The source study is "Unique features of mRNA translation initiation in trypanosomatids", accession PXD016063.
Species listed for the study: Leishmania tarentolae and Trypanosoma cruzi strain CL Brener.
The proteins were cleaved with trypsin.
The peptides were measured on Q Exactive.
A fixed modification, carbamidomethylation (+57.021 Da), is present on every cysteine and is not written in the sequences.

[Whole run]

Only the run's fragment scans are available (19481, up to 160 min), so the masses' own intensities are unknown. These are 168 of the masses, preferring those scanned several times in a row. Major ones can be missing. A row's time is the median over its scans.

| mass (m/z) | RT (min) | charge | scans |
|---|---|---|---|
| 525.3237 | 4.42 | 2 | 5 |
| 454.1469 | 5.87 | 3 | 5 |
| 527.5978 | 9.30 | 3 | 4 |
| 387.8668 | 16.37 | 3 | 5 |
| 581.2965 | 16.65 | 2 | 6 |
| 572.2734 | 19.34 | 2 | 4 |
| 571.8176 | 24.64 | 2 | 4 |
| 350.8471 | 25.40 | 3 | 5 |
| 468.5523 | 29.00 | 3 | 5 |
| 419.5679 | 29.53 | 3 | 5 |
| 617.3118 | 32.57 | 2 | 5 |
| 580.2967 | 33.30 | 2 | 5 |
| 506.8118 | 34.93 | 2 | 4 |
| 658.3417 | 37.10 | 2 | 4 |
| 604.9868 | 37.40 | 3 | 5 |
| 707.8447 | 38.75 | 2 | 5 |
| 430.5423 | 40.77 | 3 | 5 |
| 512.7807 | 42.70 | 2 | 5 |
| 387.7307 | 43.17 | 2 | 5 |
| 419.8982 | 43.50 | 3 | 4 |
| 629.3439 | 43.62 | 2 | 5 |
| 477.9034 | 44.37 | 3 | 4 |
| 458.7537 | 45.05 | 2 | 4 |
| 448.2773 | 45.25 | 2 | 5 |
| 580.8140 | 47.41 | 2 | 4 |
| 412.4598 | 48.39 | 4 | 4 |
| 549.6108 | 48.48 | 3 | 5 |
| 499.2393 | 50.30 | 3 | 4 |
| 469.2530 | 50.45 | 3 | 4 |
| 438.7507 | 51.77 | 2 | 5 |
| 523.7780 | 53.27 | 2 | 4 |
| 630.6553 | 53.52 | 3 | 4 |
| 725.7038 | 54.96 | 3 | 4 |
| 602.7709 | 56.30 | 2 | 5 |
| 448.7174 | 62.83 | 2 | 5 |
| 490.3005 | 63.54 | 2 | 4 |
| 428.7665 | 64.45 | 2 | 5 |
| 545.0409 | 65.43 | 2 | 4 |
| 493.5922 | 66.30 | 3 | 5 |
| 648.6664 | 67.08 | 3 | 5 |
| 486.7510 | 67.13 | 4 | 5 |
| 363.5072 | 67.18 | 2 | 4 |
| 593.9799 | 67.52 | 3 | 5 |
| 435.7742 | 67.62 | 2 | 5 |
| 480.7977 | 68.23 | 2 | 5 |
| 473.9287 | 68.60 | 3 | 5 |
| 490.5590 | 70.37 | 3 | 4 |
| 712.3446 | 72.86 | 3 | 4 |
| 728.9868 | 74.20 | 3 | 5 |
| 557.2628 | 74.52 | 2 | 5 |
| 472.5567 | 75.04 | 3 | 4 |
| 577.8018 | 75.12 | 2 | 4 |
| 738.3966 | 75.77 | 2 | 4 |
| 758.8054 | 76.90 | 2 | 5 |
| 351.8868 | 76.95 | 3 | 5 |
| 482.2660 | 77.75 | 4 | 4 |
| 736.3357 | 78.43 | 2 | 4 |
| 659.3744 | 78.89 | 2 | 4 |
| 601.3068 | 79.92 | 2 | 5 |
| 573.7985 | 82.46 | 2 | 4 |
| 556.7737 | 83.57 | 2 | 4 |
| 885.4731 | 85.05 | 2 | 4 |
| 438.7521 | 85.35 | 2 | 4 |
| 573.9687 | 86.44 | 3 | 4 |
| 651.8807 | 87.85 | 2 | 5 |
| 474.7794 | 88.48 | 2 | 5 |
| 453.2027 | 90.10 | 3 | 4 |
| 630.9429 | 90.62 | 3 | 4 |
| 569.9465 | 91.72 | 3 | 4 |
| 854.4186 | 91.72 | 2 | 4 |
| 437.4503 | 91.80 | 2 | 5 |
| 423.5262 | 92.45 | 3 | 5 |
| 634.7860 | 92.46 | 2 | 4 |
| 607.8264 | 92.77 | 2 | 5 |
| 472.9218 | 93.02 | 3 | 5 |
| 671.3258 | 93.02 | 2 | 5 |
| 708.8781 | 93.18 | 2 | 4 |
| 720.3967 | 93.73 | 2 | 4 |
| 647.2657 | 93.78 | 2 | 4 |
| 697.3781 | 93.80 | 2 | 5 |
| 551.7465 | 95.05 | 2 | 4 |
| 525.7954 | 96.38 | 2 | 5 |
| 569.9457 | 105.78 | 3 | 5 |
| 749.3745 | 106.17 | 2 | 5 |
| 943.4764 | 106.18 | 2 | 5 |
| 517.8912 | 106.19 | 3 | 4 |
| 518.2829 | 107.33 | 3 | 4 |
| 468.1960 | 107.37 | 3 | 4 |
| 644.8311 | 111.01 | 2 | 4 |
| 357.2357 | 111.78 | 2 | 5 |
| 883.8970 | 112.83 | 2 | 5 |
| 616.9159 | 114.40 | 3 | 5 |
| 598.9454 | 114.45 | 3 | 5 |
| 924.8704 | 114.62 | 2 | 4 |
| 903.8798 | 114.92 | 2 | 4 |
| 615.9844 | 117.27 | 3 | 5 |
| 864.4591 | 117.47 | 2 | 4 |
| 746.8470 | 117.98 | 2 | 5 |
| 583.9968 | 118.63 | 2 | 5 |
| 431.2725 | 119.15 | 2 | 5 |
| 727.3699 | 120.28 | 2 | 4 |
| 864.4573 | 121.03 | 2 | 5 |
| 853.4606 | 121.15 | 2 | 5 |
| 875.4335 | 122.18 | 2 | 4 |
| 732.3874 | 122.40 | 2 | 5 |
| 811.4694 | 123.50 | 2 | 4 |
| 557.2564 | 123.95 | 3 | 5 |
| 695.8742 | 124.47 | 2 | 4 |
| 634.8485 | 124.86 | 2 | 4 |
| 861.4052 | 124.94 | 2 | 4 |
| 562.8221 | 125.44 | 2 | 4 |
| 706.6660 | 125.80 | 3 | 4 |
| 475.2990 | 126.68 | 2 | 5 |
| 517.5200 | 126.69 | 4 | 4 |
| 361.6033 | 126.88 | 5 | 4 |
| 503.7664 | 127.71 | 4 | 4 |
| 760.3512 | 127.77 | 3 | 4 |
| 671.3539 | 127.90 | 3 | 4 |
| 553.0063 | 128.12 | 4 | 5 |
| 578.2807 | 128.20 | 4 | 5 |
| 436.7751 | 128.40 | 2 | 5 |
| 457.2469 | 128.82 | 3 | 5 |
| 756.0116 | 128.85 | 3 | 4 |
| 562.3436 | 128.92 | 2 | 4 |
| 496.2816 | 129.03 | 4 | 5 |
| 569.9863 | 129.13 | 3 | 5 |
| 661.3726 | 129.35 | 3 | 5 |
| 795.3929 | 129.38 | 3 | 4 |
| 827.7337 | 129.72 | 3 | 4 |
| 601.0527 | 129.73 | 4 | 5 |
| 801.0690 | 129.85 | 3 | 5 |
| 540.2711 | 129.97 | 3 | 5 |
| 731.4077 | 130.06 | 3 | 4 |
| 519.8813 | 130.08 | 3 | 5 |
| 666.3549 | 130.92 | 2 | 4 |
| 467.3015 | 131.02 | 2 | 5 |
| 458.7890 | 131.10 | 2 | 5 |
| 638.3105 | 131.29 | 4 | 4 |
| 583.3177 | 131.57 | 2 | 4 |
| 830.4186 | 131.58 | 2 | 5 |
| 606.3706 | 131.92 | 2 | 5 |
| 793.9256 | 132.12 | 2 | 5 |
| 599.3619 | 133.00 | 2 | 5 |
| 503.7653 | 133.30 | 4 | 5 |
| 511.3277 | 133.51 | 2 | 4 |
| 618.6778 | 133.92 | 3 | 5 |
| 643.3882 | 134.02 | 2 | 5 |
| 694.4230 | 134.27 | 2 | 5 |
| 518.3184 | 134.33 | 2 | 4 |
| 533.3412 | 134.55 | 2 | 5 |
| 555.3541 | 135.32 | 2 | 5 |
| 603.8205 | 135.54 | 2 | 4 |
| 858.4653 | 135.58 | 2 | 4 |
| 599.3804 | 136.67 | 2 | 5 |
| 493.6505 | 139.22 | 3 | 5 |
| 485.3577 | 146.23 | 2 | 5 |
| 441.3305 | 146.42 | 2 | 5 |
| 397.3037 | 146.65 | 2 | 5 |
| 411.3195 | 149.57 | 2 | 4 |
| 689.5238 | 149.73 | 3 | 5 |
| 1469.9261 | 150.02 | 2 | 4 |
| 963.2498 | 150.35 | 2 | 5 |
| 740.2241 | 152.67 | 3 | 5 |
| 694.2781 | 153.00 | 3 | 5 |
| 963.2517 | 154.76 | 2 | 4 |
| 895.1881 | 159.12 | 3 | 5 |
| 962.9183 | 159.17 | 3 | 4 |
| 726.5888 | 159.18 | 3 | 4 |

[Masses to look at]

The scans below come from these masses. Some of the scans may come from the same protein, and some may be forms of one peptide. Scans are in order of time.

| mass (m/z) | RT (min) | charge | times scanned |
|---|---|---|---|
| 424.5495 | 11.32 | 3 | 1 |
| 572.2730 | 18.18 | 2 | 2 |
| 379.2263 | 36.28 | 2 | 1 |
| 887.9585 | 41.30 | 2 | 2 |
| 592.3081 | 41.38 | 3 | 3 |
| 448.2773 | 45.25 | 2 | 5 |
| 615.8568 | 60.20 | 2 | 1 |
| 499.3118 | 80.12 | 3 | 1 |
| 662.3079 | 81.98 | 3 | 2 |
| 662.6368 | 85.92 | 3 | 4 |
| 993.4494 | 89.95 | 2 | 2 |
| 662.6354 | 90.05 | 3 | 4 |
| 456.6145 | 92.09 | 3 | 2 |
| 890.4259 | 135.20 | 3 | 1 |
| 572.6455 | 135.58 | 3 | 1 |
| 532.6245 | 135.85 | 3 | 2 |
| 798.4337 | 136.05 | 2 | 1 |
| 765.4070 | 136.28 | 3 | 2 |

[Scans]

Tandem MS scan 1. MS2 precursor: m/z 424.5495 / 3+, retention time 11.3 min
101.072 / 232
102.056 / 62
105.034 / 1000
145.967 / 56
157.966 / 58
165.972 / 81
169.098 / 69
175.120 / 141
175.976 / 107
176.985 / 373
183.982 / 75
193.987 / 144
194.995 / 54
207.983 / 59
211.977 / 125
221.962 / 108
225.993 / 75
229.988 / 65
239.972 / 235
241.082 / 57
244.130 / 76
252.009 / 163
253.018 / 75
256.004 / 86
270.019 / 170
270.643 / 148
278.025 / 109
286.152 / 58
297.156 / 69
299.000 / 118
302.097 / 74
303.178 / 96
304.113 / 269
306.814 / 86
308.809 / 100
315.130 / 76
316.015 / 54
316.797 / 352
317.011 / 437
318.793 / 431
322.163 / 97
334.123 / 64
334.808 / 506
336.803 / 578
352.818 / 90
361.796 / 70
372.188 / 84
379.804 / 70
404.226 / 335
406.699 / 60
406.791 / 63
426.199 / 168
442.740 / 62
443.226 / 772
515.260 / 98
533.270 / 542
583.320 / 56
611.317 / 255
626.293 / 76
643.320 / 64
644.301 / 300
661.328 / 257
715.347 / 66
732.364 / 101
Possible identities:
1. KDQAPAQETQR (99%)
From: Small ribosomal subunit protein uS10 (Tc00.1047053508475.10, Q4D6H7, Trypanosoma cruzi)
Fragment matches:
101.072 / 232 = immonium Q
102.056 / 62 = immonium E
105.034 / 1000 = ?
145.967 / 56 = ?
157.966 / 58 = ?
165.972 / 81 = ?
169.098 / 69 = ?
175.120 / 141 = y1
175.976 / 107 = ?
176.985 / 373 = ?
183.982 / 75 = ?
193.987 / 144 = ?
194.995 / 54 = ?
207.983 / 59 = ?
211.977 / 125 = ?
221.962 / 108 = ?
225.993 / 75 = ?
229.988 / 65 = ?
239.972 / 235 = ?
241.082 / 57 = ?
244.130 / 76 = b2
252.009 / 163 = ?
253.018 / 75 = ?
256.004 / 86 = ?
270.019 / 170 = ?
270.643 / 148 = b5++
278.025 / 109 = ?
286.152 / 58 = y2-NH3
297.156 / 69 = b6-H2O++
299.000 / 118 = ?
302.097 / 74 = ?
303.178 / 96 = y2
304.113 / 269 = ?
306.814 / 86 = ?
308.809 / 100 = ?
315.130 / 76 = internal DQA
316.015 / 54 = ?
316.797 / 352 = ?
317.011 / 437 = ?
318.793 / 431 = ?
322.163 / 97 = y5-H2O++
334.123 / 64 = ?
334.808 / 506 = ?
336.803 / 578 = ?
352.818 / 90 = ?
361.796 / 70 = ?
372.188 / 84 = b3
379.804 / 70 = ?
404.226 / 335 = y3
406.699 / 60 = y7-NH3++
406.791 / 63 = ?
426.199 / 168 = b4-NH3
442.740 / 62 = ?
443.226 / 772 = b4
515.260 / 98 = y4-H2O
533.270 / 542 = y4
583.320 / 56 = a6
611.317 / 255 = b6
626.293 / 76 = ?
643.320 / 64 = y5-H2O
644.301 / 300 = y5-NH3
661.328 / 257 = y5
715.347 / 66 = ?
732.364 / 101 = y6

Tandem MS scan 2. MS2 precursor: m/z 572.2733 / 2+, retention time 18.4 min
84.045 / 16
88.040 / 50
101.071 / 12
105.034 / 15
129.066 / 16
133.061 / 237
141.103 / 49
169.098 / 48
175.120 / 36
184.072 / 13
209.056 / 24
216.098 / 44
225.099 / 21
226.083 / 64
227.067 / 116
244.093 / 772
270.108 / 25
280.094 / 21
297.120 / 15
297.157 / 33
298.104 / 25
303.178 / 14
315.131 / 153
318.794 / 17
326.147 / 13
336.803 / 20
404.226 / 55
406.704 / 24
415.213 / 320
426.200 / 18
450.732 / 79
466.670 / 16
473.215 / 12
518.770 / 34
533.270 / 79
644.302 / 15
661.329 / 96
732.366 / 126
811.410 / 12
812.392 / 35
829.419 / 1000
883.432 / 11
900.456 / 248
Compared with scan 1, the neutral mass is about 128.09 Da lighter. The peaks in common include scan 1's y1, y2, y3, y4, y5 and y6. Shifted by that mass: scan 1's b3 to 244.093 (b2 here), b4 to 315.131 (b3 here).
Possible identities:
1. DQAPAQETQR (99%)
From: Small ribosomal subunit protein uS10 (Tc00.1047053508475.10, Q4D6H7, Trypanosoma cruzi)
Fragment matches:
84.045 / 16 = immonium E-H2O
88.040 / 50 = a1
101.071 / 12 = immonium Q
105.034 / 15 = ?
129.066 / 16 = ?
133.061 / 237 = ?
141.103 / 49 = internal AP-CO
169.098 / 48 = internal AP
175.120 / 36 = y1
184.072 / 13 = ?
209.056 / 24 = ?
216.098 / 44 = a2
225.099 / 21 = ?
226.083 / 64 = b2-H2O
227.067 / 116 = b2-NH3
244.093 / 772 = b2
270.108 / 25 = ?
280.094 / 21 = ?
297.120 / 15 = b3-H2O
297.157 / 33 = internal QAP
298.104 / 25 = b3-NH3
303.178 / 14 = y2
315.131 / 153 = b3
318.794 / 17 = ?
326.147 / 13 = ?
336.803 / 20 = ?
404.226 / 55 = y3
406.704 / 24 = y7-NH3++
415.213 / 320 = y7++
426.200 / 18 = internal PAQE
450.732 / 79 = y8++
466.670 / 16 = ?
473.215 / 12 = ?
518.770 / 34 = ?
533.270 / 79 = y4
644.302 / 15 = y5-NH3
661.329 / 96 = y5
732.366 / 126 = y6
811.410 / 12 = y7-H2O
812.392 / 35 = y7-NH3
829.419 / 1000 = y7
883.432 / 11 = y8-NH3
900.456 / 248 = y8

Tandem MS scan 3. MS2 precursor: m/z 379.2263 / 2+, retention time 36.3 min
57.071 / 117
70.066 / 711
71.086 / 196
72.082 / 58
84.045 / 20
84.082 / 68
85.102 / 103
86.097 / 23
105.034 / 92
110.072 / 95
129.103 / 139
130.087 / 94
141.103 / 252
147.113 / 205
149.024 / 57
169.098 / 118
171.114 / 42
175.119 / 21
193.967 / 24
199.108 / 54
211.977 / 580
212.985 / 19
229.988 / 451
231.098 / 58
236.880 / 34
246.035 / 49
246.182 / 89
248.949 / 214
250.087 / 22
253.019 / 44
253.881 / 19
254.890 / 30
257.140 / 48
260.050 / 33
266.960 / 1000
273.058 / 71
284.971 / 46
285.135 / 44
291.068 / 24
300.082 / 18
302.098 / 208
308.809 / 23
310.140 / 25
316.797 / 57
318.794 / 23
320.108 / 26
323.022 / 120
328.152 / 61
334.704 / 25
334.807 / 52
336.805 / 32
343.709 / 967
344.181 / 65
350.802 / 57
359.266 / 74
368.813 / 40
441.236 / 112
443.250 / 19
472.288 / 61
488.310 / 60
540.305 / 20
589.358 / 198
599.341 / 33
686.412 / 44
Possible identities:
1. APTELVK (99%)
From: Small ribosomal subunit protein uS10 (Tc00.1047053508475.10, Q4D6H7, Trypanosoma cruzi)
Fragment matches:
57.071 / 117 = ?
70.066 / 711 = immonium P
71.086 / 196 = ?
72.082 / 58 = immonium V
84.045 / 20 = immonium E-H2O
84.082 / 68 = immonium K-NH3
85.102 / 103 = ?
86.097 / 23 = immonium L/I
105.034 / 92 = ?
110.072 / 95 = ?
129.103 / 139 = y1-H2O
130.087 / 94 = y1-NH3
141.103 / 252 = a2
147.113 / 205 = y1
149.024 / 57 = ?
169.098 / 118 = b2
171.114 / 42 = ?
175.119 / 21 = ?
193.967 / 24 = ?
199.108 / 54 = ?
211.977 / 580 = ?
212.985 / 19 = ?
229.988 / 451 = ?
231.098 / 58 = ?
236.880 / 34 = ?
246.035 / 49 = ?
246.182 / 89 = y2
248.949 / 214 = ?
250.087 / 22 = ?
253.019 / 44 = ?
253.881 / 19 = ?
254.890 / 30 = ?
257.140 / 48 = ?
260.050 / 33 = ?
266.960 / 1000 = ?
273.058 / 71 = ?
284.971 / 46 = ?
285.135 / 44 = ?
291.068 / 24 = ?
300.082 / 18 = ?
302.098 / 208 = ?
308.809 / 23 = ?
310.140 / 25 = internal PTE-H2O
316.797 / 57 = ?
318.794 / 23 = ?
320.108 / 26 = ?
323.022 / 120 = ?
328.152 / 61 = internal PTE
334.704 / 25 = y6-H2O++
334.807 / 52 = ?
336.805 / 32 = ?
343.709 / 967 = y6++
344.181 / 65 = internal TEL
350.802 / 57 = ?
359.266 / 74 = y3
368.813 / 40 = ?
441.236 / 112 = internal PTEL
443.250 / 19 = internal TELV
472.288 / 61 = ?
488.310 / 60 = y4
540.305 / 20 = internal PTELV
589.358 / 198 = y5
599.341 / 33 = ?
686.412 / 44 = y6

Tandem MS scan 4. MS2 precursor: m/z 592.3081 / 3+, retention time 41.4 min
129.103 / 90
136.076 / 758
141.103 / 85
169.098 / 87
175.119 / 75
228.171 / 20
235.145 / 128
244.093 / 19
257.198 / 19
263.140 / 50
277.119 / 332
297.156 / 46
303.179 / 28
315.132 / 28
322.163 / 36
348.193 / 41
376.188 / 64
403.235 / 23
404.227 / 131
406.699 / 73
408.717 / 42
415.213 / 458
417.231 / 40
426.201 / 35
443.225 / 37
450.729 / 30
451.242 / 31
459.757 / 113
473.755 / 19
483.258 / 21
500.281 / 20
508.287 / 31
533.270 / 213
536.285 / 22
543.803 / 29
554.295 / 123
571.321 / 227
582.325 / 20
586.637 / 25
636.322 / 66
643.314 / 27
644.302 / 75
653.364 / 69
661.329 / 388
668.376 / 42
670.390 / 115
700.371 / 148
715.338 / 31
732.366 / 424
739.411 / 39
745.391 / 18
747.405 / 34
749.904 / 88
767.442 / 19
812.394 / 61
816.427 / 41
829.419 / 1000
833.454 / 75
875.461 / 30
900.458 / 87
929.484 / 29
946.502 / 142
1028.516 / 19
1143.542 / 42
Relative to scan 1, this peptide measures about 503.28 Da heavier. Shared peaks include that scan's y1, y2, y3, y4, y5 and y6. Moved by the same mass: that scan's b2 to 747.405 (b6 here), b3 to 875.461 (b7 here), b4 to 946.502 (b8 here).
Possible identities:
1. [Acetyl]-AYVKKDQAPAQETQR (99%)
From: Small ribosomal subunit protein uS10 (Tc00.1047053508475.10, Q4D6H7, Trypanosoma cruzi)
Fragment matches:
129.103 / 90 = ?
136.076 / 758 = immonium Y
141.103 / 85 = internal AP-CO
169.098 / 87 = internal AP
175.119 / 75 = y1
228.171 / 20 = internal VK
235.145 / 128 = internal YV-CO
244.093 / 19 = internal DQ
257.198 / 19 = internal KK
263.140 / 50 = internal YV
277.119 / 332 = b2
297.156 / 46 = internal QAP
303.179 / 28 = y2
315.132 / 28 = internal DQA
322.163 / 36 = y5-H2O++
348.193 / 41 = a3
376.188 / 64 = b3
403.235 / 23 = ?
404.227 / 131 = y3
406.699 / 73 = y7-NH3++
408.717 / 42 = ?
415.213 / 458 = y7++
417.231 / 40 = ?
426.201 / 35 = internal PAQE
443.225 / 37 = internal KDQA
450.729 / 30 = y8++
451.242 / 31 = ?
459.757 / 113 = ?
473.755 / 19 = b8++
483.258 / 21 = ?
500.281 / 20 = internal KKDQ
508.287 / 31 = ?
533.270 / 213 = y4
536.285 / 22 = ?
543.803 / 29 = ?
554.295 / 123 = ?
571.321 / 227 = ?
582.325 / 20 = ?
586.637 / 25 = p-NH3+++
636.322 / 66 = y11++
643.314 / 27 = y5-H2O
644.302 / 75 = y5-NH3
653.364 / 69 = ?
661.329 / 388 = y5
668.376 / 42 = ?
670.390 / 115 = ?
700.371 / 148 = y12++
715.338 / 31 = y6-NH3
732.366 / 424 = y6
739.411 / 39 = ?
745.391 / 18 = ?
747.405 / 34 = b6
749.904 / 88 = y13++
767.442 / 19 = ?
812.394 / 61 = y7-NH3
816.427 / 41 = ?
829.419 / 1000 = y7
833.454 / 75 = ?
875.461 / 30 = b7
900.458 / 87 = y8
929.484 / 29 = b8-NH3
946.502 / 142 = b8
1028.516 / 19 = y9
1143.542 / 42 = y10

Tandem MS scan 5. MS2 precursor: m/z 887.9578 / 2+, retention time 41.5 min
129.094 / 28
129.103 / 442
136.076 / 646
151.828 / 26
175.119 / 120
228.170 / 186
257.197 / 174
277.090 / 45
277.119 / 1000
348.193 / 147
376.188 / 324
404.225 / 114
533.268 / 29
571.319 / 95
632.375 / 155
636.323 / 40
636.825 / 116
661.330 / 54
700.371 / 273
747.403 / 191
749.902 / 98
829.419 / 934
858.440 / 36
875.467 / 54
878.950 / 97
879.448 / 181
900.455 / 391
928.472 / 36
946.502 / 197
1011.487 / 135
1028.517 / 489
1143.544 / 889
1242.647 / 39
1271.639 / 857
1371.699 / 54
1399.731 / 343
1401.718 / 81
Same neutral mass as scan 4, at another charge and at about the same time. Recurring here: scan 4's y5, y7, y8, y9, y10, y11++, y12++ and y13++.
Possible identities:
1. [Acetyl]-AYVKKDQAPAQETQR (99%)
From: Small ribosomal subunit protein uS10 (Tc00.1047053508475.10, Q4D6H7, Trypanosoma cruzi)
Fragment matches:
129.094 / 28 = ?
129.103 / 442 = ?
136.076 / 646 = immonium Y
151.828 / 26 = ?
175.119 / 120 = y1
228.170 / 186 = internal VK
257.197 / 174 = internal KK
277.090 / 45 = ?
277.119 / 1000 = b2
348.193 / 147 = a3
376.188 / 324 = b3
404.225 / 114 = y3
533.268 / 29 = y4
571.319 / 95 = ?
632.375 / 155 = b5
636.323 / 40 = y11++
636.825 / 116 = ?
661.330 / 54 = y5
700.371 / 273 = y12++
747.403 / 191 = b6
749.902 / 98 = y13++
829.419 / 934 = y7
858.440 / 36 = b7-NH3
875.467 / 54 = b7
878.950 / 97 = p-H2O++
879.448 / 181 = p-NH3++
900.455 / 391 = y8
928.472 / 36 = ?
946.502 / 197 = b8
1011.487 / 135 = y9-NH3
1028.517 / 489 = y9
1143.544 / 889 = y10
1242.647 / 39 = b11
1271.639 / 857 = y11
1371.699 / 54 = b12
1399.731 / 343 = y12
1401.718 / 81 = ?

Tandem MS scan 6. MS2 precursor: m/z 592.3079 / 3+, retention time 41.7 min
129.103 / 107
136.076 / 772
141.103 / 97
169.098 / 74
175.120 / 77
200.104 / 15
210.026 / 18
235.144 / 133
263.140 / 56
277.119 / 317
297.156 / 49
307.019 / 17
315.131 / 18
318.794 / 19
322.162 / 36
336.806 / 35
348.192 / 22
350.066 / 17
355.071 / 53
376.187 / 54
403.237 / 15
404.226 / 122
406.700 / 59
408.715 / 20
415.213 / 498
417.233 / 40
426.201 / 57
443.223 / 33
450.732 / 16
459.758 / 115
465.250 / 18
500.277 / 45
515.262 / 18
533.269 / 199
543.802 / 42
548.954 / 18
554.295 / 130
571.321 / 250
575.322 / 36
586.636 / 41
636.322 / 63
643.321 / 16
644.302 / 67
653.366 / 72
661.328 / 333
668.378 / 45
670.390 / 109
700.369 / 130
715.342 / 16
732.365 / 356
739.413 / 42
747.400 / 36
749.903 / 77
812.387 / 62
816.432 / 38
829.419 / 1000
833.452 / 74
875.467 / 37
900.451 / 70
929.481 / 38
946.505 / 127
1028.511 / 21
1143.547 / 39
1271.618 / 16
Same precursor as scan 4 and at about the same time. Shared peaks include scan 4's y7++, y8, y8++, y9, y10, y11++, y12++ and y13++.
Possible identities:
1. [Acetyl]-AYVKKDQAPAQETQR (99%)
From: Small ribosomal subunit protein uS10 (Tc00.1047053508475.10, Q4D6H7, Trypanosoma cruzi)
Fragment matches:
129.103 / 107 = ?
136.076 / 772 = immonium Y
141.103 / 97 = internal AP-CO
169.098 / 74 = internal AP
175.120 / 77 = y1
200.104 / 15 = internal QA
210.026 / 18 = ?
235.144 / 133 = internal YV-CO
263.140 / 56 = internal YV
277.119 / 317 = b2
297.156 / 49 = internal QAP
307.019 / 17 = ?
315.131 / 18 = internal DQA
318.794 / 19 = ?
322.162 / 36 = y5-H2O++
336.806 / 35 = ?
348.192 / 22 = a3
350.066 / 17 = ?
355.071 / 53 = ?
376.187 / 54 = b3
403.237 / 15 = ?
404.226 / 122 = y3
406.700 / 59 = y7-NH3++
408.715 / 20 = ?
415.213 / 498 = y7++
417.233 / 40 = ?
426.201 / 57 = internal PAQE
443.223 / 33 = internal KDQA
450.732 / 16 = y8++
459.758 / 115 = ?
465.250 / 18 = ?
500.277 / 45 = ?
515.262 / 18 = y4-H2O
533.269 / 199 = y4
543.802 / 42 = ?
548.954 / 18 = ?
554.295 / 130 = ?
571.321 / 250 = ?
575.322 / 36 = ?
586.636 / 41 = p-NH3+++
636.322 / 63 = y11++
643.321 / 16 = y5-H2O
644.302 / 67 = y5-NH3
653.366 / 72 = ?
661.328 / 333 = y5
668.378 / 45 = ?
670.390 / 109 = ?
700.369 / 130 = y12++
715.342 / 16 = y6-NH3
732.365 / 356 = y6
739.413 / 42 = ?
747.400 / 36 = b6
749.903 / 77 = y13++
812.387 / 62 = y7-NH3
816.432 / 38 = ?
829.419 / 1000 = y7
833.452 / 74 = ?
875.467 / 37 = b7
900.451 / 70 = y8
929.481 / 38 = b8-NH3
946.505 / 127 = b8
1028.511 / 21 = y9
1143.547 / 39 = y10
1271.618 / 16 = ?

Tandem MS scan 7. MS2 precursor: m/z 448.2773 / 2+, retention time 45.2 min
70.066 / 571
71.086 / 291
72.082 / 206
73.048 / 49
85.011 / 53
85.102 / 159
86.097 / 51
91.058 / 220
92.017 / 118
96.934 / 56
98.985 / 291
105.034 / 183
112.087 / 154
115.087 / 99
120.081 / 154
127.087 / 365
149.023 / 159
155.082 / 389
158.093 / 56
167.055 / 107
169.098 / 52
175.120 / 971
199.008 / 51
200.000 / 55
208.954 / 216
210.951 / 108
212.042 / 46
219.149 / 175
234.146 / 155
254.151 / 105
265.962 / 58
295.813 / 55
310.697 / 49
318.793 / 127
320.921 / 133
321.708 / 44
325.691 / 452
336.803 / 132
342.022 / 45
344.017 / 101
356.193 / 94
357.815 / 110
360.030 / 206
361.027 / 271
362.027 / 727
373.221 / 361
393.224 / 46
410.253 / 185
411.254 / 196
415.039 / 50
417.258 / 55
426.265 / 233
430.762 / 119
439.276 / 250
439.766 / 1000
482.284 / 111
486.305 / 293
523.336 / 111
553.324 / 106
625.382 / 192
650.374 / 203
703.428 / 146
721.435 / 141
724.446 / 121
Possible identities:
1. GPVRLPTR (99%)
From: Small ribosomal subunit protein uS10 (Tc00.1047053508475.10, Q4D6H7, Trypanosoma cruzi)
Fragment matches:
70.066 / 571 = immonium P
71.086 / 291 = ?
72.082 / 206 = immonium V
73.048 / 49 = ?
85.011 / 53 = ?
85.102 / 159 = ?
86.097 / 51 = immonium L/I
91.058 / 220 = ?
92.017 / 118 = ?
96.934 / 56 = ?
98.985 / 291 = ?
105.034 / 183 = ?
112.087 / 154 = immonium R-NH3
115.087 / 99 = ?
120.081 / 154 = ?
127.087 / 365 = a2
149.023 / 159 = ?
155.082 / 389 = b2
158.093 / 56 = y1-NH3
167.055 / 107 = ?
169.098 / 52 = ?
175.120 / 971 = y1
199.008 / 51 = ?
200.000 / 55 = ?
208.954 / 216 = ?
210.951 / 108 = ?
212.042 / 46 = ?
219.149 / 175 = ?
234.146 / 155 = ?
254.151 / 105 = b3
265.962 / 58 = ?
295.813 / 55 = ?
310.697 / 49 = b6++
318.793 / 127 = ?
320.921 / 133 = ?
321.708 / 44 = y5++
325.691 / 452 = ?
336.803 / 132 = ?
342.022 / 45 = ?
344.017 / 101 = ?
356.193 / 94 = y3-NH3
357.815 / 110 = ?
360.030 / 206 = ?
361.027 / 271 = ?
362.027 / 727 = ?
373.221 / 361 = y3
393.224 / 46 = b4-NH3
410.253 / 185 = b4
411.254 / 196 = y7-NH3++
415.039 / 50 = ?
417.258 / 55 = ?
426.265 / 233 = ?
430.762 / 119 = ?
439.276 / 250 = p-H2O++
439.766 / 1000 = p-NH3++
482.284 / 111 = ?
486.305 / 293 = y4
523.336 / 111 = b5
553.324 / 106 = ?
625.382 / 192 = y5-NH3
650.374 / 203 = ?
703.428 / 146 = b7-H2O
721.435 / 141 = b7
724.446 / 121 = y6-NH3

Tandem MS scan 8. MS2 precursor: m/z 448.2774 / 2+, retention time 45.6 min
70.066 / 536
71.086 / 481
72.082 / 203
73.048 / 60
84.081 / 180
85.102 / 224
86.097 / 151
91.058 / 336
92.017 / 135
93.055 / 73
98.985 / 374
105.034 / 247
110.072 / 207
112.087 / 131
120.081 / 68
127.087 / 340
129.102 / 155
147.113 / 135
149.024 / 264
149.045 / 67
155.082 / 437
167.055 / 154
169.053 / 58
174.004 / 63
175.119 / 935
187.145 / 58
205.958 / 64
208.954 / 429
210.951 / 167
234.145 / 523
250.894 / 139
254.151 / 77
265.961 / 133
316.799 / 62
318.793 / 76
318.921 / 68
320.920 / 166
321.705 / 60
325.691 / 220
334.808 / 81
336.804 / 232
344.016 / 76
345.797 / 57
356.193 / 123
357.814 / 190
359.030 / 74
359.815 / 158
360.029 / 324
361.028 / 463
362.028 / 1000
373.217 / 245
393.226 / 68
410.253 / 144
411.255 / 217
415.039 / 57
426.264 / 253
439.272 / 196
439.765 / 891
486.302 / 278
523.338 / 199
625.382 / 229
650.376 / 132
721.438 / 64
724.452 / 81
Same precursor as scan 7 and at about the same time. Recurring here: scan 7's b3, b4, b5, b7, y1, y3, y4 and y5++.
Possible identities:
1. GPVRLPTR (98%)
From: Small ribosomal subunit protein uS10 (Tc00.1047053508475.10, Q4D6H7, Trypanosoma cruzi)
Fragment matches:
70.066 / 536 = immonium P
71.086 / 481 = ?
72.082 / 203 = immonium V
73.048 / 60 = ?
84.081 / 180 = ?
85.102 / 224 = ?
86.097 / 151 = immonium L/I
91.058 / 336 = ?
92.017 / 135 = ?
93.055 / 73 = ?
98.985 / 374 = ?
105.034 / 247 = ?
110.072 / 207 = ?
112.087 / 131 = immonium R-NH3
120.081 / 68 = ?
127.087 / 340 = a2
129.102 / 155 = ?
147.113 / 135 = ?
149.024 / 264 = ?
149.045 / 67 = ?
155.082 / 437 = b2
167.055 / 154 = ?
169.053 / 58 = ?
174.004 / 63 = ?
175.119 / 935 = y1
187.145 / 58 = ?
205.958 / 64 = ?
208.954 / 429 = ?
210.951 / 167 = ?
234.145 / 523 = ?
250.894 / 139 = ?
254.151 / 77 = b3
265.961 / 133 = ?
316.799 / 62 = ?
318.793 / 76 = ?
318.921 / 68 = ?
320.920 / 166 = ?
321.705 / 60 = y5++
325.691 / 220 = ?
334.808 / 81 = ?
336.804 / 232 = ?
344.016 / 76 = ?
345.797 / 57 = ?
356.193 / 123 = y3-NH3
357.814 / 190 = ?
359.030 / 74 = ?
359.815 / 158 = ?
360.029 / 324 = ?
361.028 / 463 = ?
362.028 / 1000 = ?
373.217 / 245 = y3
393.226 / 68 = b4-NH3
410.253 / 144 = b4
411.255 / 217 = y7-NH3++
415.039 / 57 = ?
426.264 / 253 = ?
439.272 / 196 = p-H2O++
439.765 / 891 = p-NH3++
486.302 / 278 = y4
523.338 / 199 = b5
625.382 / 229 = y5-NH3
650.376 / 132 = ?
721.438 / 64 = b7
724.452 / 81 = y6-NH3

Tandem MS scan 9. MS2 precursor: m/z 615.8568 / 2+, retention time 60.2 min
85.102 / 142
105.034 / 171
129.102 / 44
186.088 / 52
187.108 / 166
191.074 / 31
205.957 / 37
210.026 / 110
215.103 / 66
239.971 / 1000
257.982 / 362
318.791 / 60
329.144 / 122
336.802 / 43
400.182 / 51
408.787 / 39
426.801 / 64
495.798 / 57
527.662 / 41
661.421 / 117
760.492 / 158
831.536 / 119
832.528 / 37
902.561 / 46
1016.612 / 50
Possible identities:
1. DVNAAVATIKTK (90%)
From: Tubulin alpha chain (Q27352, Trypanosoma cruzi)
Fragment matches:
85.102 / 142 = ?
105.034 / 171 = ?
129.102 / 44 = y1-H2O
186.088 / 52 = ?
187.108 / 166 = a2
191.074 / 31 = ?
205.957 / 37 = ?
210.026 / 110 = ?
215.103 / 66 = b2
239.971 / 1000 = ?
257.982 / 362 = ?
318.791 / 60 = ?
329.144 / 122 = b3
336.802 / 43 = ?
400.182 / 51 = b4
408.787 / 39 = ?
426.801 / 64 = ?
495.798 / 57 = ?
527.662 / 41 = ?
661.421 / 117 = y6
760.492 / 158 = y7
831.536 / 119 = y8
832.528 / 37 = ?
902.561 / 46 = y9
1016.612 / 50 = y10

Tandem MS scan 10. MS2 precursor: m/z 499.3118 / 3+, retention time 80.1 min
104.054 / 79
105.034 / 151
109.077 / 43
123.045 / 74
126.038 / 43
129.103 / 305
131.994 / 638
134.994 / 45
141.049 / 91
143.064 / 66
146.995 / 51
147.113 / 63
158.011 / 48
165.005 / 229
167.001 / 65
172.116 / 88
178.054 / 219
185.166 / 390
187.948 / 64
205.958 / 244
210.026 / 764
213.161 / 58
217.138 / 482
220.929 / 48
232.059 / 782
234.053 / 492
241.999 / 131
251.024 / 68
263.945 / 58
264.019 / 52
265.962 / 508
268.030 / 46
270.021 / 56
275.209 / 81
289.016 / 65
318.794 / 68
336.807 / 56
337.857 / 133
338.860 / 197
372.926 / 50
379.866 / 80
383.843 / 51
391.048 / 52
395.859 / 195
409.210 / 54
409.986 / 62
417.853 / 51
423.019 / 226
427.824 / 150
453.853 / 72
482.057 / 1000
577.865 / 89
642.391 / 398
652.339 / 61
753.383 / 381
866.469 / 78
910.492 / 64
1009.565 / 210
Possible identities:
1. LVELRAPTELVKK (90%)
From: Small ribosomal subunit protein uS10 (Tc00.1047053508475.10, Q4D6H7, Trypanosoma cruzi)
Fragment matches:
104.054 / 79 = ?
105.034 / 151 = ?
109.077 / 43 = ?
123.045 / 74 = ?
126.038 / 43 = ?
129.103 / 305 = y1-H2O
131.994 / 638 = ?
134.994 / 45 = ?
141.049 / 91 = ?
143.064 / 66 = ?
146.995 / 51 = ?
147.113 / 63 = y1
158.011 / 48 = ?
165.005 / 229 = ?
167.001 / 65 = ?
172.116 / 88 = ?
178.054 / 219 = ?
185.166 / 390 = a2
187.948 / 64 = ?
205.958 / 244 = ?
210.026 / 764 = ?
213.161 / 58 = b2
217.138 / 482 = ?
220.929 / 48 = ?
232.059 / 782 = ?
234.053 / 492 = ?
241.999 / 131 = ?
251.024 / 68 = ?
263.945 / 58 = ?
264.019 / 52 = ?
265.962 / 508 = ?
268.030 / 46 = ?
270.021 / 56 = ?
275.209 / 81 = y2
289.016 / 65 = ?
318.794 / 68 = ?
336.807 / 56 = ?
337.857 / 133 = ?
338.860 / 197 = ?
372.926 / 50 = ?
379.866 / 80 = ?
383.843 / 51 = ?
391.048 / 52 = ?
395.859 / 195 = ?
409.210 / 54 = ?
409.986 / 62 = ?
417.853 / 51 = ?
423.019 / 226 = ?
427.824 / 150 = ?
453.853 / 72 = ?
482.057 / 1000 = ?
577.865 / 89 = y10++
642.391 / 398 = y11++
652.339 / 61 = ?
753.383 / 381 = ?
866.469 / 78 = ?
910.492 / 64 = ?
1009.565 / 210 = b9

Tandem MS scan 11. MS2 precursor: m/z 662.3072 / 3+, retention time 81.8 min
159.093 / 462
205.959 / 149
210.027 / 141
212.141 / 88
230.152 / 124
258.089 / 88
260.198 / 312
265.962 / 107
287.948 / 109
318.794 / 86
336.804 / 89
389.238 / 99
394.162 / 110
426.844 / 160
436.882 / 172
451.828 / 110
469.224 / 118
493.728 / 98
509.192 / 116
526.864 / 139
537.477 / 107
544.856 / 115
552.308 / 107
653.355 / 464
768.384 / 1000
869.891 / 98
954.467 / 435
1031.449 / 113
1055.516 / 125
Possible identities:
1. KTPCGNGTNTWDTYELK (99%)
From: Small ribosomal subunit protein uS10 (Tc00.1047053508475.10, Q4D6H7, Trypanosoma cruzi)
Fragment matches:
159.093 / 462 = immonium W
205.959 / 149 = ?
210.027 / 141 = ?
212.141 / 88 = b2-H2O
230.152 / 124 = b2
258.089 / 88 = ?
260.198 / 312 = y2
265.962 / 107 = ?
287.948 / 109 = ?
318.794 / 86 = ?
336.804 / 89 = ?
389.238 / 99 = y3
394.162 / 110 = internal TYE
426.844 / 160 = ?
436.882 / 172 = ?
451.828 / 110 = ?
469.224 / 118 = b4-H2O
493.728 / 98 = ?
509.192 / 116 = internal DTYE
526.864 / 139 = ?
537.477 / 107 = ?
544.856 / 115 = ?
552.308 / 107 = y4
653.355 / 464 = y5
768.384 / 1000 = y6
869.891 / 98 = y15-NH3++
954.467 / 435 = y7
1031.449 / 113 = ?
1055.516 / 125 = y8

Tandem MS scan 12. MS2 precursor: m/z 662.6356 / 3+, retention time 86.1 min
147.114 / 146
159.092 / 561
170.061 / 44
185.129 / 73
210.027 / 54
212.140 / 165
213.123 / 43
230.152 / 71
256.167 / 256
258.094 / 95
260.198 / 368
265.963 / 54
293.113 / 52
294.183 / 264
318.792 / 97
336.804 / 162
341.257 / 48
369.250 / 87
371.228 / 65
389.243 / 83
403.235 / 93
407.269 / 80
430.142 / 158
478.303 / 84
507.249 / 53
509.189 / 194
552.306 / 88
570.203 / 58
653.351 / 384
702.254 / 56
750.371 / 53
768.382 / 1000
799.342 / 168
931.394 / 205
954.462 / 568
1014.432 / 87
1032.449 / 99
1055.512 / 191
Against scan 11, this peptide measures about 0.99 Da heavier. Shared peaks include that scan's b2, y2, y3, y4, y5, y6, y7 and y8.
Possible identities:
1. KTPCGN[Deamidated]GTNTWDTYELK (80%)
2. KTPCGNGTN[Deamidated]TWDTYELK (10%)
From: Small ribosomal subunit protein uS10 (Tc00.1047053508475.10, Q4D6H7, Trypanosoma cruzi)
Fragment matches, taking the likeliest candidate:
147.114 / 146 = y1
159.092 / 561 = immonium W
170.061 / 44 = ?
185.129 / 73 = ?
210.027 / 54 = ?
212.140 / 165 = b2-H2O
213.123 / 43 = b2-NH3
230.152 / 71 = b2
256.167 / 256 = ?
258.094 / 95 = internal PC
260.198 / 368 = y2
265.963 / 54 = ?
293.113 / 52 = internal YE
294.183 / 264 = ?
318.792 / 97 = ?
336.804 / 162 = ?
341.257 / 48 = ?
369.250 / 87 = ?
371.228 / 65 = y3-H2O
389.243 / 83 = y3
403.235 / 93 = ?
407.269 / 80 = ?
430.142 / 158 = internal PCGN[Deamidated]
478.303 / 84 = ?
507.249 / 53 = internal TYEL
509.189 / 194 = internal DTYE
552.306 / 88 = y4
570.203 / 58 = ?
653.351 / 384 = y5
702.254 / 56 = ?
750.371 / 53 = y6-H2O
768.382 / 1000 = y6
799.342 / 168 = b14++
931.394 / 205 = b9
954.462 / 568 = y7
1014.432 / 87 = b10-H2O
1032.449 / 99 = b10
1055.512 / 191 = y8

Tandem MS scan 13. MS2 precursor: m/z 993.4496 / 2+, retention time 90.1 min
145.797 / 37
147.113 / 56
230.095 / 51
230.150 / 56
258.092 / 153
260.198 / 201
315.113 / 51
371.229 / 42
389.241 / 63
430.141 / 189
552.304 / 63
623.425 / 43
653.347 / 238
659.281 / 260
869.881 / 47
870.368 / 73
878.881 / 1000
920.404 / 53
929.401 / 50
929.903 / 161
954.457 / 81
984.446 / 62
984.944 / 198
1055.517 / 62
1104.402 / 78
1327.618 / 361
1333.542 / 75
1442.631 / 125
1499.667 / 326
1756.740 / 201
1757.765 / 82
Compared with scan 11, this peptide measures about 0.98 Da heavier. The peaks in common include that scan's b2, y2, y3, y4, y5, y7 and y8.
Possible identities:
1. KTPCGN[Deamidated]GTNTWDTYELK (99%)
From: Small ribosomal subunit protein uS10 (Tc00.1047053508475.10, Q4D6H7, Trypanosoma cruzi)
Fragment matches:
145.797 / 37 = ?
147.113 / 56 = y1
230.095 / 51 = internal PC-CO
230.150 / 56 = b2
258.092 / 153 = internal PC
260.198 / 201 = y2
315.113 / 51 = internal PCG
371.229 / 42 = y3-H2O
389.241 / 63 = y3
430.141 / 189 = internal PCGN[Deamidated]
552.304 / 63 = y4
623.425 / 43 = ?
653.347 / 238 = y5
659.281 / 260 = b6
869.881 / 47 = y15-H2O++
870.368 / 73 = y15-NH3++
878.881 / 1000 = y15++
920.404 / 53 = b16++
929.401 / 50 = y16++
929.903 / 161 = ?
954.457 / 81 = y7
984.446 / 62 = p-H2O++
984.944 / 198 = p-NH3++
1055.517 / 62 = y8
1104.402 / 78 = ?
1327.618 / 361 = y11
1333.542 / 75 = b12
1442.631 / 125 = ?
1499.667 / 326 = y13
1756.740 / 201 = y15
1757.765 / 82 = ?

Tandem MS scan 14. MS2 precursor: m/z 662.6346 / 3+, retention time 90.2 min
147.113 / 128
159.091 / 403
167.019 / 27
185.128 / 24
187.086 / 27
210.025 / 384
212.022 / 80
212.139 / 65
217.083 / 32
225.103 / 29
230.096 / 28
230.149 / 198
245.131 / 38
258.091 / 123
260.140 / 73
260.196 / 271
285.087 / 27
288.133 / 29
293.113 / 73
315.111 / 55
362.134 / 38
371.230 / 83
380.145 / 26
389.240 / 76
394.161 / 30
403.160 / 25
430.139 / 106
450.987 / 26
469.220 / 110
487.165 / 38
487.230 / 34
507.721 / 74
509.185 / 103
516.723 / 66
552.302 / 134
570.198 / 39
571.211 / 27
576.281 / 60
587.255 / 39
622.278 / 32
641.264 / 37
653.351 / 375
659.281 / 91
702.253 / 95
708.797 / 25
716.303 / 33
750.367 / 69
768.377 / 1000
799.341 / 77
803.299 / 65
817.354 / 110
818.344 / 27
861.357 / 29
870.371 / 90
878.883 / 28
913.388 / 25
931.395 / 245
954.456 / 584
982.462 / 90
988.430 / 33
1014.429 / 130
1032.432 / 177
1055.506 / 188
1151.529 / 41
The same neutral mass as scan 13, at another charge and at about the same time. Recurring here: scan 13's y1, y2, y3, y4, y5, y7, y8 and y15++.
Possible identities:
1. KTPCGN[Deamidated]GTNTWDTYELK (98%)
From: Small ribosomal subunit protein uS10 (Tc00.1047053508475.10, Q4D6H7, Trypanosoma cruzi)
Fragment matches:
147.113 / 128 = y1
159.091 / 403 = immonium W
167.019 / 27 = ?
185.128 / 24 = ?
187.086 / 27 = ?
210.025 / 384 = ?
212.022 / 80 = ?
212.139 / 65 = b2-H2O
217.083 / 32 = internal DT
225.103 / 29 = ?
230.096 / 28 = internal PC-CO
230.149 / 198 = b2
245.131 / 38 = ?
258.091 / 123 = internal PC
260.140 / 73 = internal TW-CO
260.196 / 271 = y2
285.087 / 27 = ?
288.133 / 29 = internal TW
293.113 / 73 = internal YE
315.111 / 55 = internal PCG
362.134 / 38 = internal DTY-H2O
371.230 / 83 = y3-H2O
380.145 / 26 = internal DTY
389.240 / 76 = y3
394.161 / 30 = internal TYE
403.160 / 25 = internal TWD
430.139 / 106 = internal PCGN[Deamidated]
450.987 / 26 = ?
469.220 / 110 = b4-H2O
487.165 / 38 = ?
487.230 / 34 = b4
507.721 / 74 = b10-H2O++
509.185 / 103 = internal DTYE
516.723 / 66 = b10++
552.302 / 134 = y4
570.198 / 39 = ?
571.211 / 27 = ?
576.281 / 60 = ?
587.255 / 39 = ?
622.278 / 32 = ?
641.264 / 37 = b6-H2O
653.351 / 375 = y5
659.281 / 91 = b6
702.253 / 95 = ?
708.797 / 25 = b13-H2O++
716.303 / 33 = b7
750.367 / 69 = y6-H2O
768.377 / 1000 = y6
799.341 / 77 = b14++
803.299 / 65 = ?
817.354 / 110 = b8
818.344 / 27 = ?
861.357 / 29 = ?
870.371 / 90 = y15-NH3++
878.883 / 28 = y15++
913.388 / 25 = b9-H2O
931.395 / 245 = b9
954.456 / 584 = y7
982.462 / 90 = ?
988.430 / 33 = ?
1014.429 / 130 = b10-H2O
1032.432 / 177 = b10
1055.506 / 188 = y8
1151.529 / 41 = y9-H2O

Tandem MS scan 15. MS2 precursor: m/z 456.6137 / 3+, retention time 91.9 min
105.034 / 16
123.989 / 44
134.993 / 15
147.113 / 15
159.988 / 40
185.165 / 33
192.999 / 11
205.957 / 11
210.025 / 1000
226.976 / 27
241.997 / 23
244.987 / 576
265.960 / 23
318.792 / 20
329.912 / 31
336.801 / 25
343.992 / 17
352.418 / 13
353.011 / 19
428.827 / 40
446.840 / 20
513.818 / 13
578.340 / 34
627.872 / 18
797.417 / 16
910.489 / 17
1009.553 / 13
Against scan 10, this peptide measures about 128.09 Da lighter. Recurring here: that scan's y1. Moved by the same mass, divided by the ion's charge: scan 10's y10++ to 513.818 (y9++ here), y11++ to 578.340 (y10++ here).
Possible identities:
1. LVELRAPTELVK (90%)
From: Small ribosomal subunit protein uS10 (Tc00.1047053508475.10, Q4D6H7, Trypanosoma cruzi)
Fragment matches:
105.034 / 16 = ?
123.989 / 44 = ?
134.993 / 15 = ?
147.113 / 15 = y1
159.988 / 40 = ?
185.165 / 33 = a2
192.999 / 11 = ?
205.957 / 11 = ?
210.025 / 1000 = ?
226.976 / 27 = ?
241.997 / 23 = ?
244.987 / 576 = ?
265.960 / 23 = ?
318.792 / 20 = ?
329.912 / 31 = ?
336.801 / 25 = ?
343.992 / 17 = ?
352.418 / 13 = ?
353.011 / 19 = ?
428.827 / 40 = ?
446.840 / 20 = ?
513.818 / 13 = y9++
578.340 / 34 = y10++
627.872 / 18 = y11++
797.417 / 16 = ?
910.489 / 17 = ?
1009.553 / 13 = ?

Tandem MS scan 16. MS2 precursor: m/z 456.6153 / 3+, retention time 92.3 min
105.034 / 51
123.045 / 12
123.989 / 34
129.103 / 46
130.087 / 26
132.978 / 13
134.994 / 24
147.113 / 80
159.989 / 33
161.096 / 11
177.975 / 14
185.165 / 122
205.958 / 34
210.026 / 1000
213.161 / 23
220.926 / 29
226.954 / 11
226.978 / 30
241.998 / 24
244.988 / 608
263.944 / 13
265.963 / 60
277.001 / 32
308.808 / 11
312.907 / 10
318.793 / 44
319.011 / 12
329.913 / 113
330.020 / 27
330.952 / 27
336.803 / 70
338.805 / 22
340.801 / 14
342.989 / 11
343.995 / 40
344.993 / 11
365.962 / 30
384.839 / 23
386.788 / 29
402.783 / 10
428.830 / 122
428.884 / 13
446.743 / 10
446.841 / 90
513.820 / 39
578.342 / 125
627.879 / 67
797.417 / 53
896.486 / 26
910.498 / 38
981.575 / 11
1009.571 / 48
Same precursor as scan 15 and at about the same time. The peaks in common include that scan's y1, y9++, y10++ and y11++.
Possible identities:
1. LVELRAPTELVK (90%)
From: Small ribosomal subunit protein uS10 (Tc00.1047053508475.10, Q4D6H7, Trypanosoma cruzi)
Fragment matches:
105.034 / 51 = ?
123.045 / 12 = ?
123.989 / 34 = ?
129.103 / 46 = y1-H2O
130.087 / 26 = y1-NH3
132.978 / 13 = ?
134.994 / 24 = ?
147.113 / 80 = y1
159.989 / 33 = ?
161.096 / 11 = ?
177.975 / 14 = ?
185.165 / 122 = a2
205.958 / 34 = ?
210.026 / 1000 = ?
213.161 / 23 = b2
220.926 / 29 = ?
226.954 / 11 = ?
226.978 / 30 = ?
241.998 / 24 = ?
244.988 / 608 = ?
263.944 / 13 = ?
265.963 / 60 = ?
277.001 / 32 = ?
308.808 / 11 = ?
312.907 / 10 = ?
318.793 / 44 = ?
319.011 / 12 = ?
329.913 / 113 = ?
330.020 / 27 = ?
330.952 / 27 = ?
336.803 / 70 = ?
338.805 / 22 = ?
340.801 / 14 = ?
342.989 / 11 = ?
343.995 / 40 = ?
344.993 / 11 = ?
365.962 / 30 = ?
384.839 / 23 = ?
386.788 / 29 = ?
402.783 / 10 = ?
428.830 / 122 = ?
428.884 / 13 = ?
446.743 / 10 = ?
446.841 / 90 = ?
513.820 / 39 = y9++
578.342 / 125 = y10++
627.879 / 67 = y11++
797.417 / 53 = ?
896.486 / 26 = ?
910.498 / 38 = ?
981.575 / 11 = a9
1009.571 / 48 = b9

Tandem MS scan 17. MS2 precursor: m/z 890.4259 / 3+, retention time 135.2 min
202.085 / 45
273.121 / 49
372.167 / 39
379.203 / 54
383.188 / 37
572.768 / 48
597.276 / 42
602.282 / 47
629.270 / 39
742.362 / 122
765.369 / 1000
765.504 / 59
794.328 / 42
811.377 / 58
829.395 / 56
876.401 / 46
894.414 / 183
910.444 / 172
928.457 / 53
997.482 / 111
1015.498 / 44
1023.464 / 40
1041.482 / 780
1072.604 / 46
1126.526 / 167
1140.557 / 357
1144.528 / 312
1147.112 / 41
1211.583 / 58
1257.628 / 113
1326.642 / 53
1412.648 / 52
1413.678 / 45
Possible identities:
1. AYHEQLSVSEISNAVFEPASMMTK (99%)
From: Tubulin alpha chain (Q27352, Trypanosoma cruzi)
Fragment matches:
202.085 / 45 = internal SN
273.121 / 49 = internal SNA
372.167 / 39 = b3
379.203 / 54 = y3
383.188 / 37 = y7++
572.768 / 48 = b10++
597.276 / 42 = y5
602.282 / 47 = ?
629.270 / 39 = b5
742.362 / 122 = b6
765.369 / 1000 = y7
765.504 / 59 = ?
794.328 / 42 = ?
811.377 / 58 = b7-H2O
829.395 / 56 = b7
876.401 / 46 = y8-H2O
894.414 / 183 = y8
910.444 / 172 = b8-H2O
928.457 / 53 = b8
997.482 / 111 = b9-H2O
1015.498 / 44 = b9
1023.464 / 40 = y9-H2O
1041.482 / 780 = y9
1072.604 / 46 = ?
1126.526 / 167 = b10-H2O
1140.557 / 357 = y10
1144.528 / 312 = b10
1147.112 / 41 = ?
1211.583 / 58 = y11
1257.628 / 113 = b11
1326.642 / 53 = b12-H2O
1412.648 / 52 = y13
1413.678 / 45 = ?

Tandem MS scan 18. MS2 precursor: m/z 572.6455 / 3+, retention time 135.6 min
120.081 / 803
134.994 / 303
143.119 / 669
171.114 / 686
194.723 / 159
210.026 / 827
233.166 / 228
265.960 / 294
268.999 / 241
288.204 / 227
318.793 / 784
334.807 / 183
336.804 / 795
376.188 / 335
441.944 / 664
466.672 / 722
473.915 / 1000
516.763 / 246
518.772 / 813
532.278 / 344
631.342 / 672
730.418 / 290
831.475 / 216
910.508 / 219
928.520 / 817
Possible identities:
1. AVFLDLEPTVVDEIR (90%)
From: Tubulin alpha chain (Q27352, Trypanosoma cruzi)
Fragment matches:
120.081 / 803 = immonium F
134.994 / 303 = ?
143.119 / 669 = a2
171.114 / 686 = b2
194.723 / 159 = ?
210.026 / 827 = ?
233.166 / 228 = ?
265.960 / 294 = ?
268.999 / 241 = ?
288.204 / 227 = y2
318.793 / 784 = ?
334.807 / 183 = ?
336.804 / 795 = ?
376.188 / 335 = internal FLD
441.944 / 664 = ?
466.672 / 722 = ?
473.915 / 1000 = ?
516.763 / 246 = ?
518.772 / 813 = ?
532.278 / 344 = y4
631.342 / 672 = y5
730.418 / 290 = y6
831.475 / 216 = y7
910.508 / 219 = y8-H2O
928.520 / 817 = y8

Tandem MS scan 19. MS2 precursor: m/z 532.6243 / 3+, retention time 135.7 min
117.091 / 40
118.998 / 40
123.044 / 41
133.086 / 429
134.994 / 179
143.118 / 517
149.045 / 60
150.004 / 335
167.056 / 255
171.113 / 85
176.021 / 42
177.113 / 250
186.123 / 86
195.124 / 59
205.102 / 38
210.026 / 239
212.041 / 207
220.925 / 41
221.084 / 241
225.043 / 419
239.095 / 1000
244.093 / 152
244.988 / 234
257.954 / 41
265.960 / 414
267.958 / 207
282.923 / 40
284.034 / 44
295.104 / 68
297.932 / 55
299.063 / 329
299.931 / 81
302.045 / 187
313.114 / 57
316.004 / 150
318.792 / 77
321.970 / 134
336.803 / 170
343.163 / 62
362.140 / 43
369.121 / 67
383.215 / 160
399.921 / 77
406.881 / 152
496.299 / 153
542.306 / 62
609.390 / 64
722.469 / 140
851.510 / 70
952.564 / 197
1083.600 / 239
Possible identities:
1. AVENVMTELLLHAR (99%)
From: Small ribosomal subunit protein uS10 (Tc00.1047053508475.10, Q4D6H7, Trypanosoma cruzi)
Fragment matches:
117.091 / 40 = ?
118.998 / 40 = ?
123.044 / 41 = ?
133.086 / 429 = ?
134.994 / 179 = ?
143.118 / 517 = a2
149.045 / 60 = ?
150.004 / 335 = ?
167.056 / 255 = ?
171.113 / 85 = b2
176.021 / 42 = ?
177.113 / 250 = ?
186.123 / 86 = ?
195.124 / 59 = ?
205.102 / 38 = ?
210.026 / 239 = ?
212.041 / 207 = ?
220.925 / 41 = ?
221.084 / 241 = ?
225.043 / 419 = ?
239.095 / 1000 = ?
244.093 / 152 = ?
244.988 / 234 = ?
257.954 / 41 = ?
265.960 / 414 = ?
267.958 / 207 = ?
282.923 / 40 = ?
284.034 / 44 = ?
295.104 / 68 = ?
297.932 / 55 = ?
299.063 / 329 = ?
299.931 / 81 = ?
302.045 / 187 = ?
313.114 / 57 = ?
316.004 / 150 = ?
318.792 / 77 = ?
321.970 / 134 = ?
336.803 / 170 = ?
343.163 / 62 = ?
362.140 / 43 = ?
369.121 / 67 = ?
383.215 / 160 = y3
399.921 / 77 = ?
406.881 / 152 = ?
496.299 / 153 = y4
542.306 / 62 = y9++
609.390 / 64 = y5
722.469 / 140 = y6
851.510 / 70 = y7
952.564 / 197 = y8
1083.600 / 239 = y9

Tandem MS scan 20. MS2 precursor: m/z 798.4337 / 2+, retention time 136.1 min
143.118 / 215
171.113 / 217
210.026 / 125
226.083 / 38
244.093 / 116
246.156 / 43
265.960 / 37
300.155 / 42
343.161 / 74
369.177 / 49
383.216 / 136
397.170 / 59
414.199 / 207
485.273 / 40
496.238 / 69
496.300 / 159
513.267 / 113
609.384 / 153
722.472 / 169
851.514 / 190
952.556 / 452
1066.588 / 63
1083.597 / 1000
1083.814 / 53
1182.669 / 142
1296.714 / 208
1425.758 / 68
Same neutral mass as scan 19, at another charge and at about the same time. Recurring here: that scan's b2, y3, y4, y5, y6, y7, y8 and y9.
Possible identities:
1. AVENVMTELLLHAR (99%)
From: Small ribosomal subunit protein uS10 (Tc00.1047053508475.10, Q4D6H7, Trypanosoma cruzi)
Fragment matches:
143.118 / 215 = a2
171.113 / 217 = b2
210.026 / 125 = ?
226.083 / 38 = internal EN-H2O
244.093 / 116 = internal EN
246.156 / 43 = y2
265.960 / 37 = ?
300.155 / 42 = b3
343.161 / 74 = internal VEN
369.177 / 49 = ?
383.216 / 136 = y3
397.170 / 59 = b4-NH3
414.199 / 207 = b4
485.273 / 40 = a5
496.238 / 69 = b5-NH3
496.300 / 159 = y4
513.267 / 113 = b5
609.384 / 153 = y5
722.472 / 169 = y6
851.514 / 190 = y7
952.556 / 452 = y8
1066.588 / 63 = ?
1083.597 / 1000 = y9
1083.814 / 53 = ?
1182.669 / 142 = y10
1296.714 / 208 = y11
1425.758 / 68 = y12

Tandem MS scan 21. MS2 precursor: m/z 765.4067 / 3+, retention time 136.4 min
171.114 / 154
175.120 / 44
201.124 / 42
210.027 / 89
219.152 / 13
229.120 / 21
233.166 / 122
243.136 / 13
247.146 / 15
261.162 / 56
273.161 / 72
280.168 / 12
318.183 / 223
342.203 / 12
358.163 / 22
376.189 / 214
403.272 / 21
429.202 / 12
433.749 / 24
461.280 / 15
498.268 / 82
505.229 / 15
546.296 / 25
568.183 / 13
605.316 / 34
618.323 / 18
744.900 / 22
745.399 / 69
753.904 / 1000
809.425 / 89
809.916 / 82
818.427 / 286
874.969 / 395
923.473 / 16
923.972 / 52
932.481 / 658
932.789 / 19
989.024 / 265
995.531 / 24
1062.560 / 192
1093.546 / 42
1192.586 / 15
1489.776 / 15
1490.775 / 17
Possible identities:
1. AVFLDLEPTVVDEIRTGTYR (99%)
From: Tubulin alpha chain (Q27352, Trypanosoma cruzi)
Fragment matches:
171.114 / 154 = b2
175.120 / 44 = y1
201.124 / 42 = internal TV
210.027 / 89 = ?
219.152 / 13 = internal VF-CO
229.120 / 21 = internal LD
233.166 / 122 = internal FL-CO
243.136 / 13 = internal LE
247.146 / 15 = internal VF
261.162 / 56 = internal FL
273.161 / 72 = ?
280.168 / 12 = ?
318.183 / 223 = b3
342.203 / 12 = internal LDL
358.163 / 22 = internal DLE
376.189 / 214 = internal FLD
403.272 / 21 = ?
429.202 / 12 = ?
433.749 / 24 = y7++
461.280 / 15 = ?
498.268 / 82 = y8++
505.229 / 15 = ?
546.296 / 25 = b5
568.183 / 13 = ?
605.316 / 34 = y10++
618.323 / 18 = ?
744.900 / 22 = y13-H2O++
745.399 / 69 = ?
753.904 / 1000 = y13++
809.425 / 89 = y14-H2O++
809.916 / 82 = y14-NH3++
818.427 / 286 = y14++
874.969 / 395 = y15++
923.473 / 16 = y16-H2O++
923.972 / 52 = y16-NH3++
932.481 / 658 = y16++
932.789 / 19 = ?
989.024 / 265 = y17++
995.531 / 24 = y8
1062.560 / 192 = y18++
1093.546 / 42 = ?
1192.586 / 15 = ?
1489.776 / 15 = y13-NH3
1490.775 / 17 = y13-NH3 13C

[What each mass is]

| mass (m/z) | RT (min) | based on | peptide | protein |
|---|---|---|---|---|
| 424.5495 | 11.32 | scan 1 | KDQAPAQETQR | Small ribosomal subunit protein uS10 (Q4D6H7) |
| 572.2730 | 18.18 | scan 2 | DQAPAQETQR | Small ribosomal subunit protein uS10 (Q4D6H7) |
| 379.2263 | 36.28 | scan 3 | APTELVK | Small ribosomal subunit protein uS10 (Q4D6H7) |
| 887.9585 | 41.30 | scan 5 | [Acetyl]-AYVKKDQAPAQETQR | Small ribosomal subunit protein uS10 (Q4D6H7) |
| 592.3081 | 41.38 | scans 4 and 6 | [Acetyl]-AYVKKDQAPAQETQR | Small ribosomal subunit protein uS10 (Q4D6H7) |
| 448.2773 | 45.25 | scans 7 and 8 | GPVRLPTR | Small ribosomal subunit protein uS10 (Q4D6H7) |
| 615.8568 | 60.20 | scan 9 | DVNAAVATIKTK | Tubulin alpha chain (Q27352) |
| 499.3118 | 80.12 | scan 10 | LVELRAPTELVKK | Small ribosomal subunit protein uS10 (Q4D6H7) |
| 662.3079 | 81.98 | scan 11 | KTPCGNGTNTWDTYELK | Small ribosomal subunit protein uS10 (Q4D6H7) |
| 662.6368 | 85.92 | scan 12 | KTPCGN[Deamidated]GTNTWDTYELK (site uncertain) | Small ribosomal subunit protein uS10 (Q4D6H7) |
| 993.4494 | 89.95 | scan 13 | KTPCGN[Deamidated]GTNTWDTYELK | Small ribosomal subunit protein uS10 (Q4D6H7) |
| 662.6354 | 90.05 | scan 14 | KTPCGN[Deamidated]GTNTWDTYELK | Small ribosomal subunit protein uS10 (Q4D6H7) |
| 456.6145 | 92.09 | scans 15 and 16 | LVELRAPTELVK | Small ribosomal subunit protein uS10 (Q4D6H7) |
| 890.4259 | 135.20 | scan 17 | AYHEQLSVSEISNAVFEPASMMTK | Tubulin alpha chain (Q27352) |
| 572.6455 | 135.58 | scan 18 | AVFLDLEPTVVDEIR | Tubulin alpha chain (Q27352) |
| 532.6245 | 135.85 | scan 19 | AVENVMTELLLHAR | Small ribosomal subunit protein uS10 (Q4D6H7) |
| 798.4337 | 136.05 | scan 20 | AVENVMTELLLHAR | Small ribosomal subunit protein uS10 (Q4D6H7) |
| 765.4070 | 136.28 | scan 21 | AVFLDLEPTVVDEIRTGTYR | Tubulin alpha chain (Q27352) |

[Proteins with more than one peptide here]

- Scans 1, 2, 3, 4, 5, 6, 7, 8, 10, 11, 12, 13, 14, 15, 16, 19 and 20: 9 peptides of Small ribosomal subunit protein uS10 (Tc00.1047053508475.10, Q4D6H7, Trypanosoma cruzi). These scans cover residues 2-16, 28-41, 49-56, 64-80 and 85-97 of its 117 residues.
- Scans 9, 17, 18 and 21: 4 peptides of Tubulin alpha chain (Q27352, Trypanosoma cruzi). These scans cover residues 65-84, 281-304 and 327-338 of its 451 residues.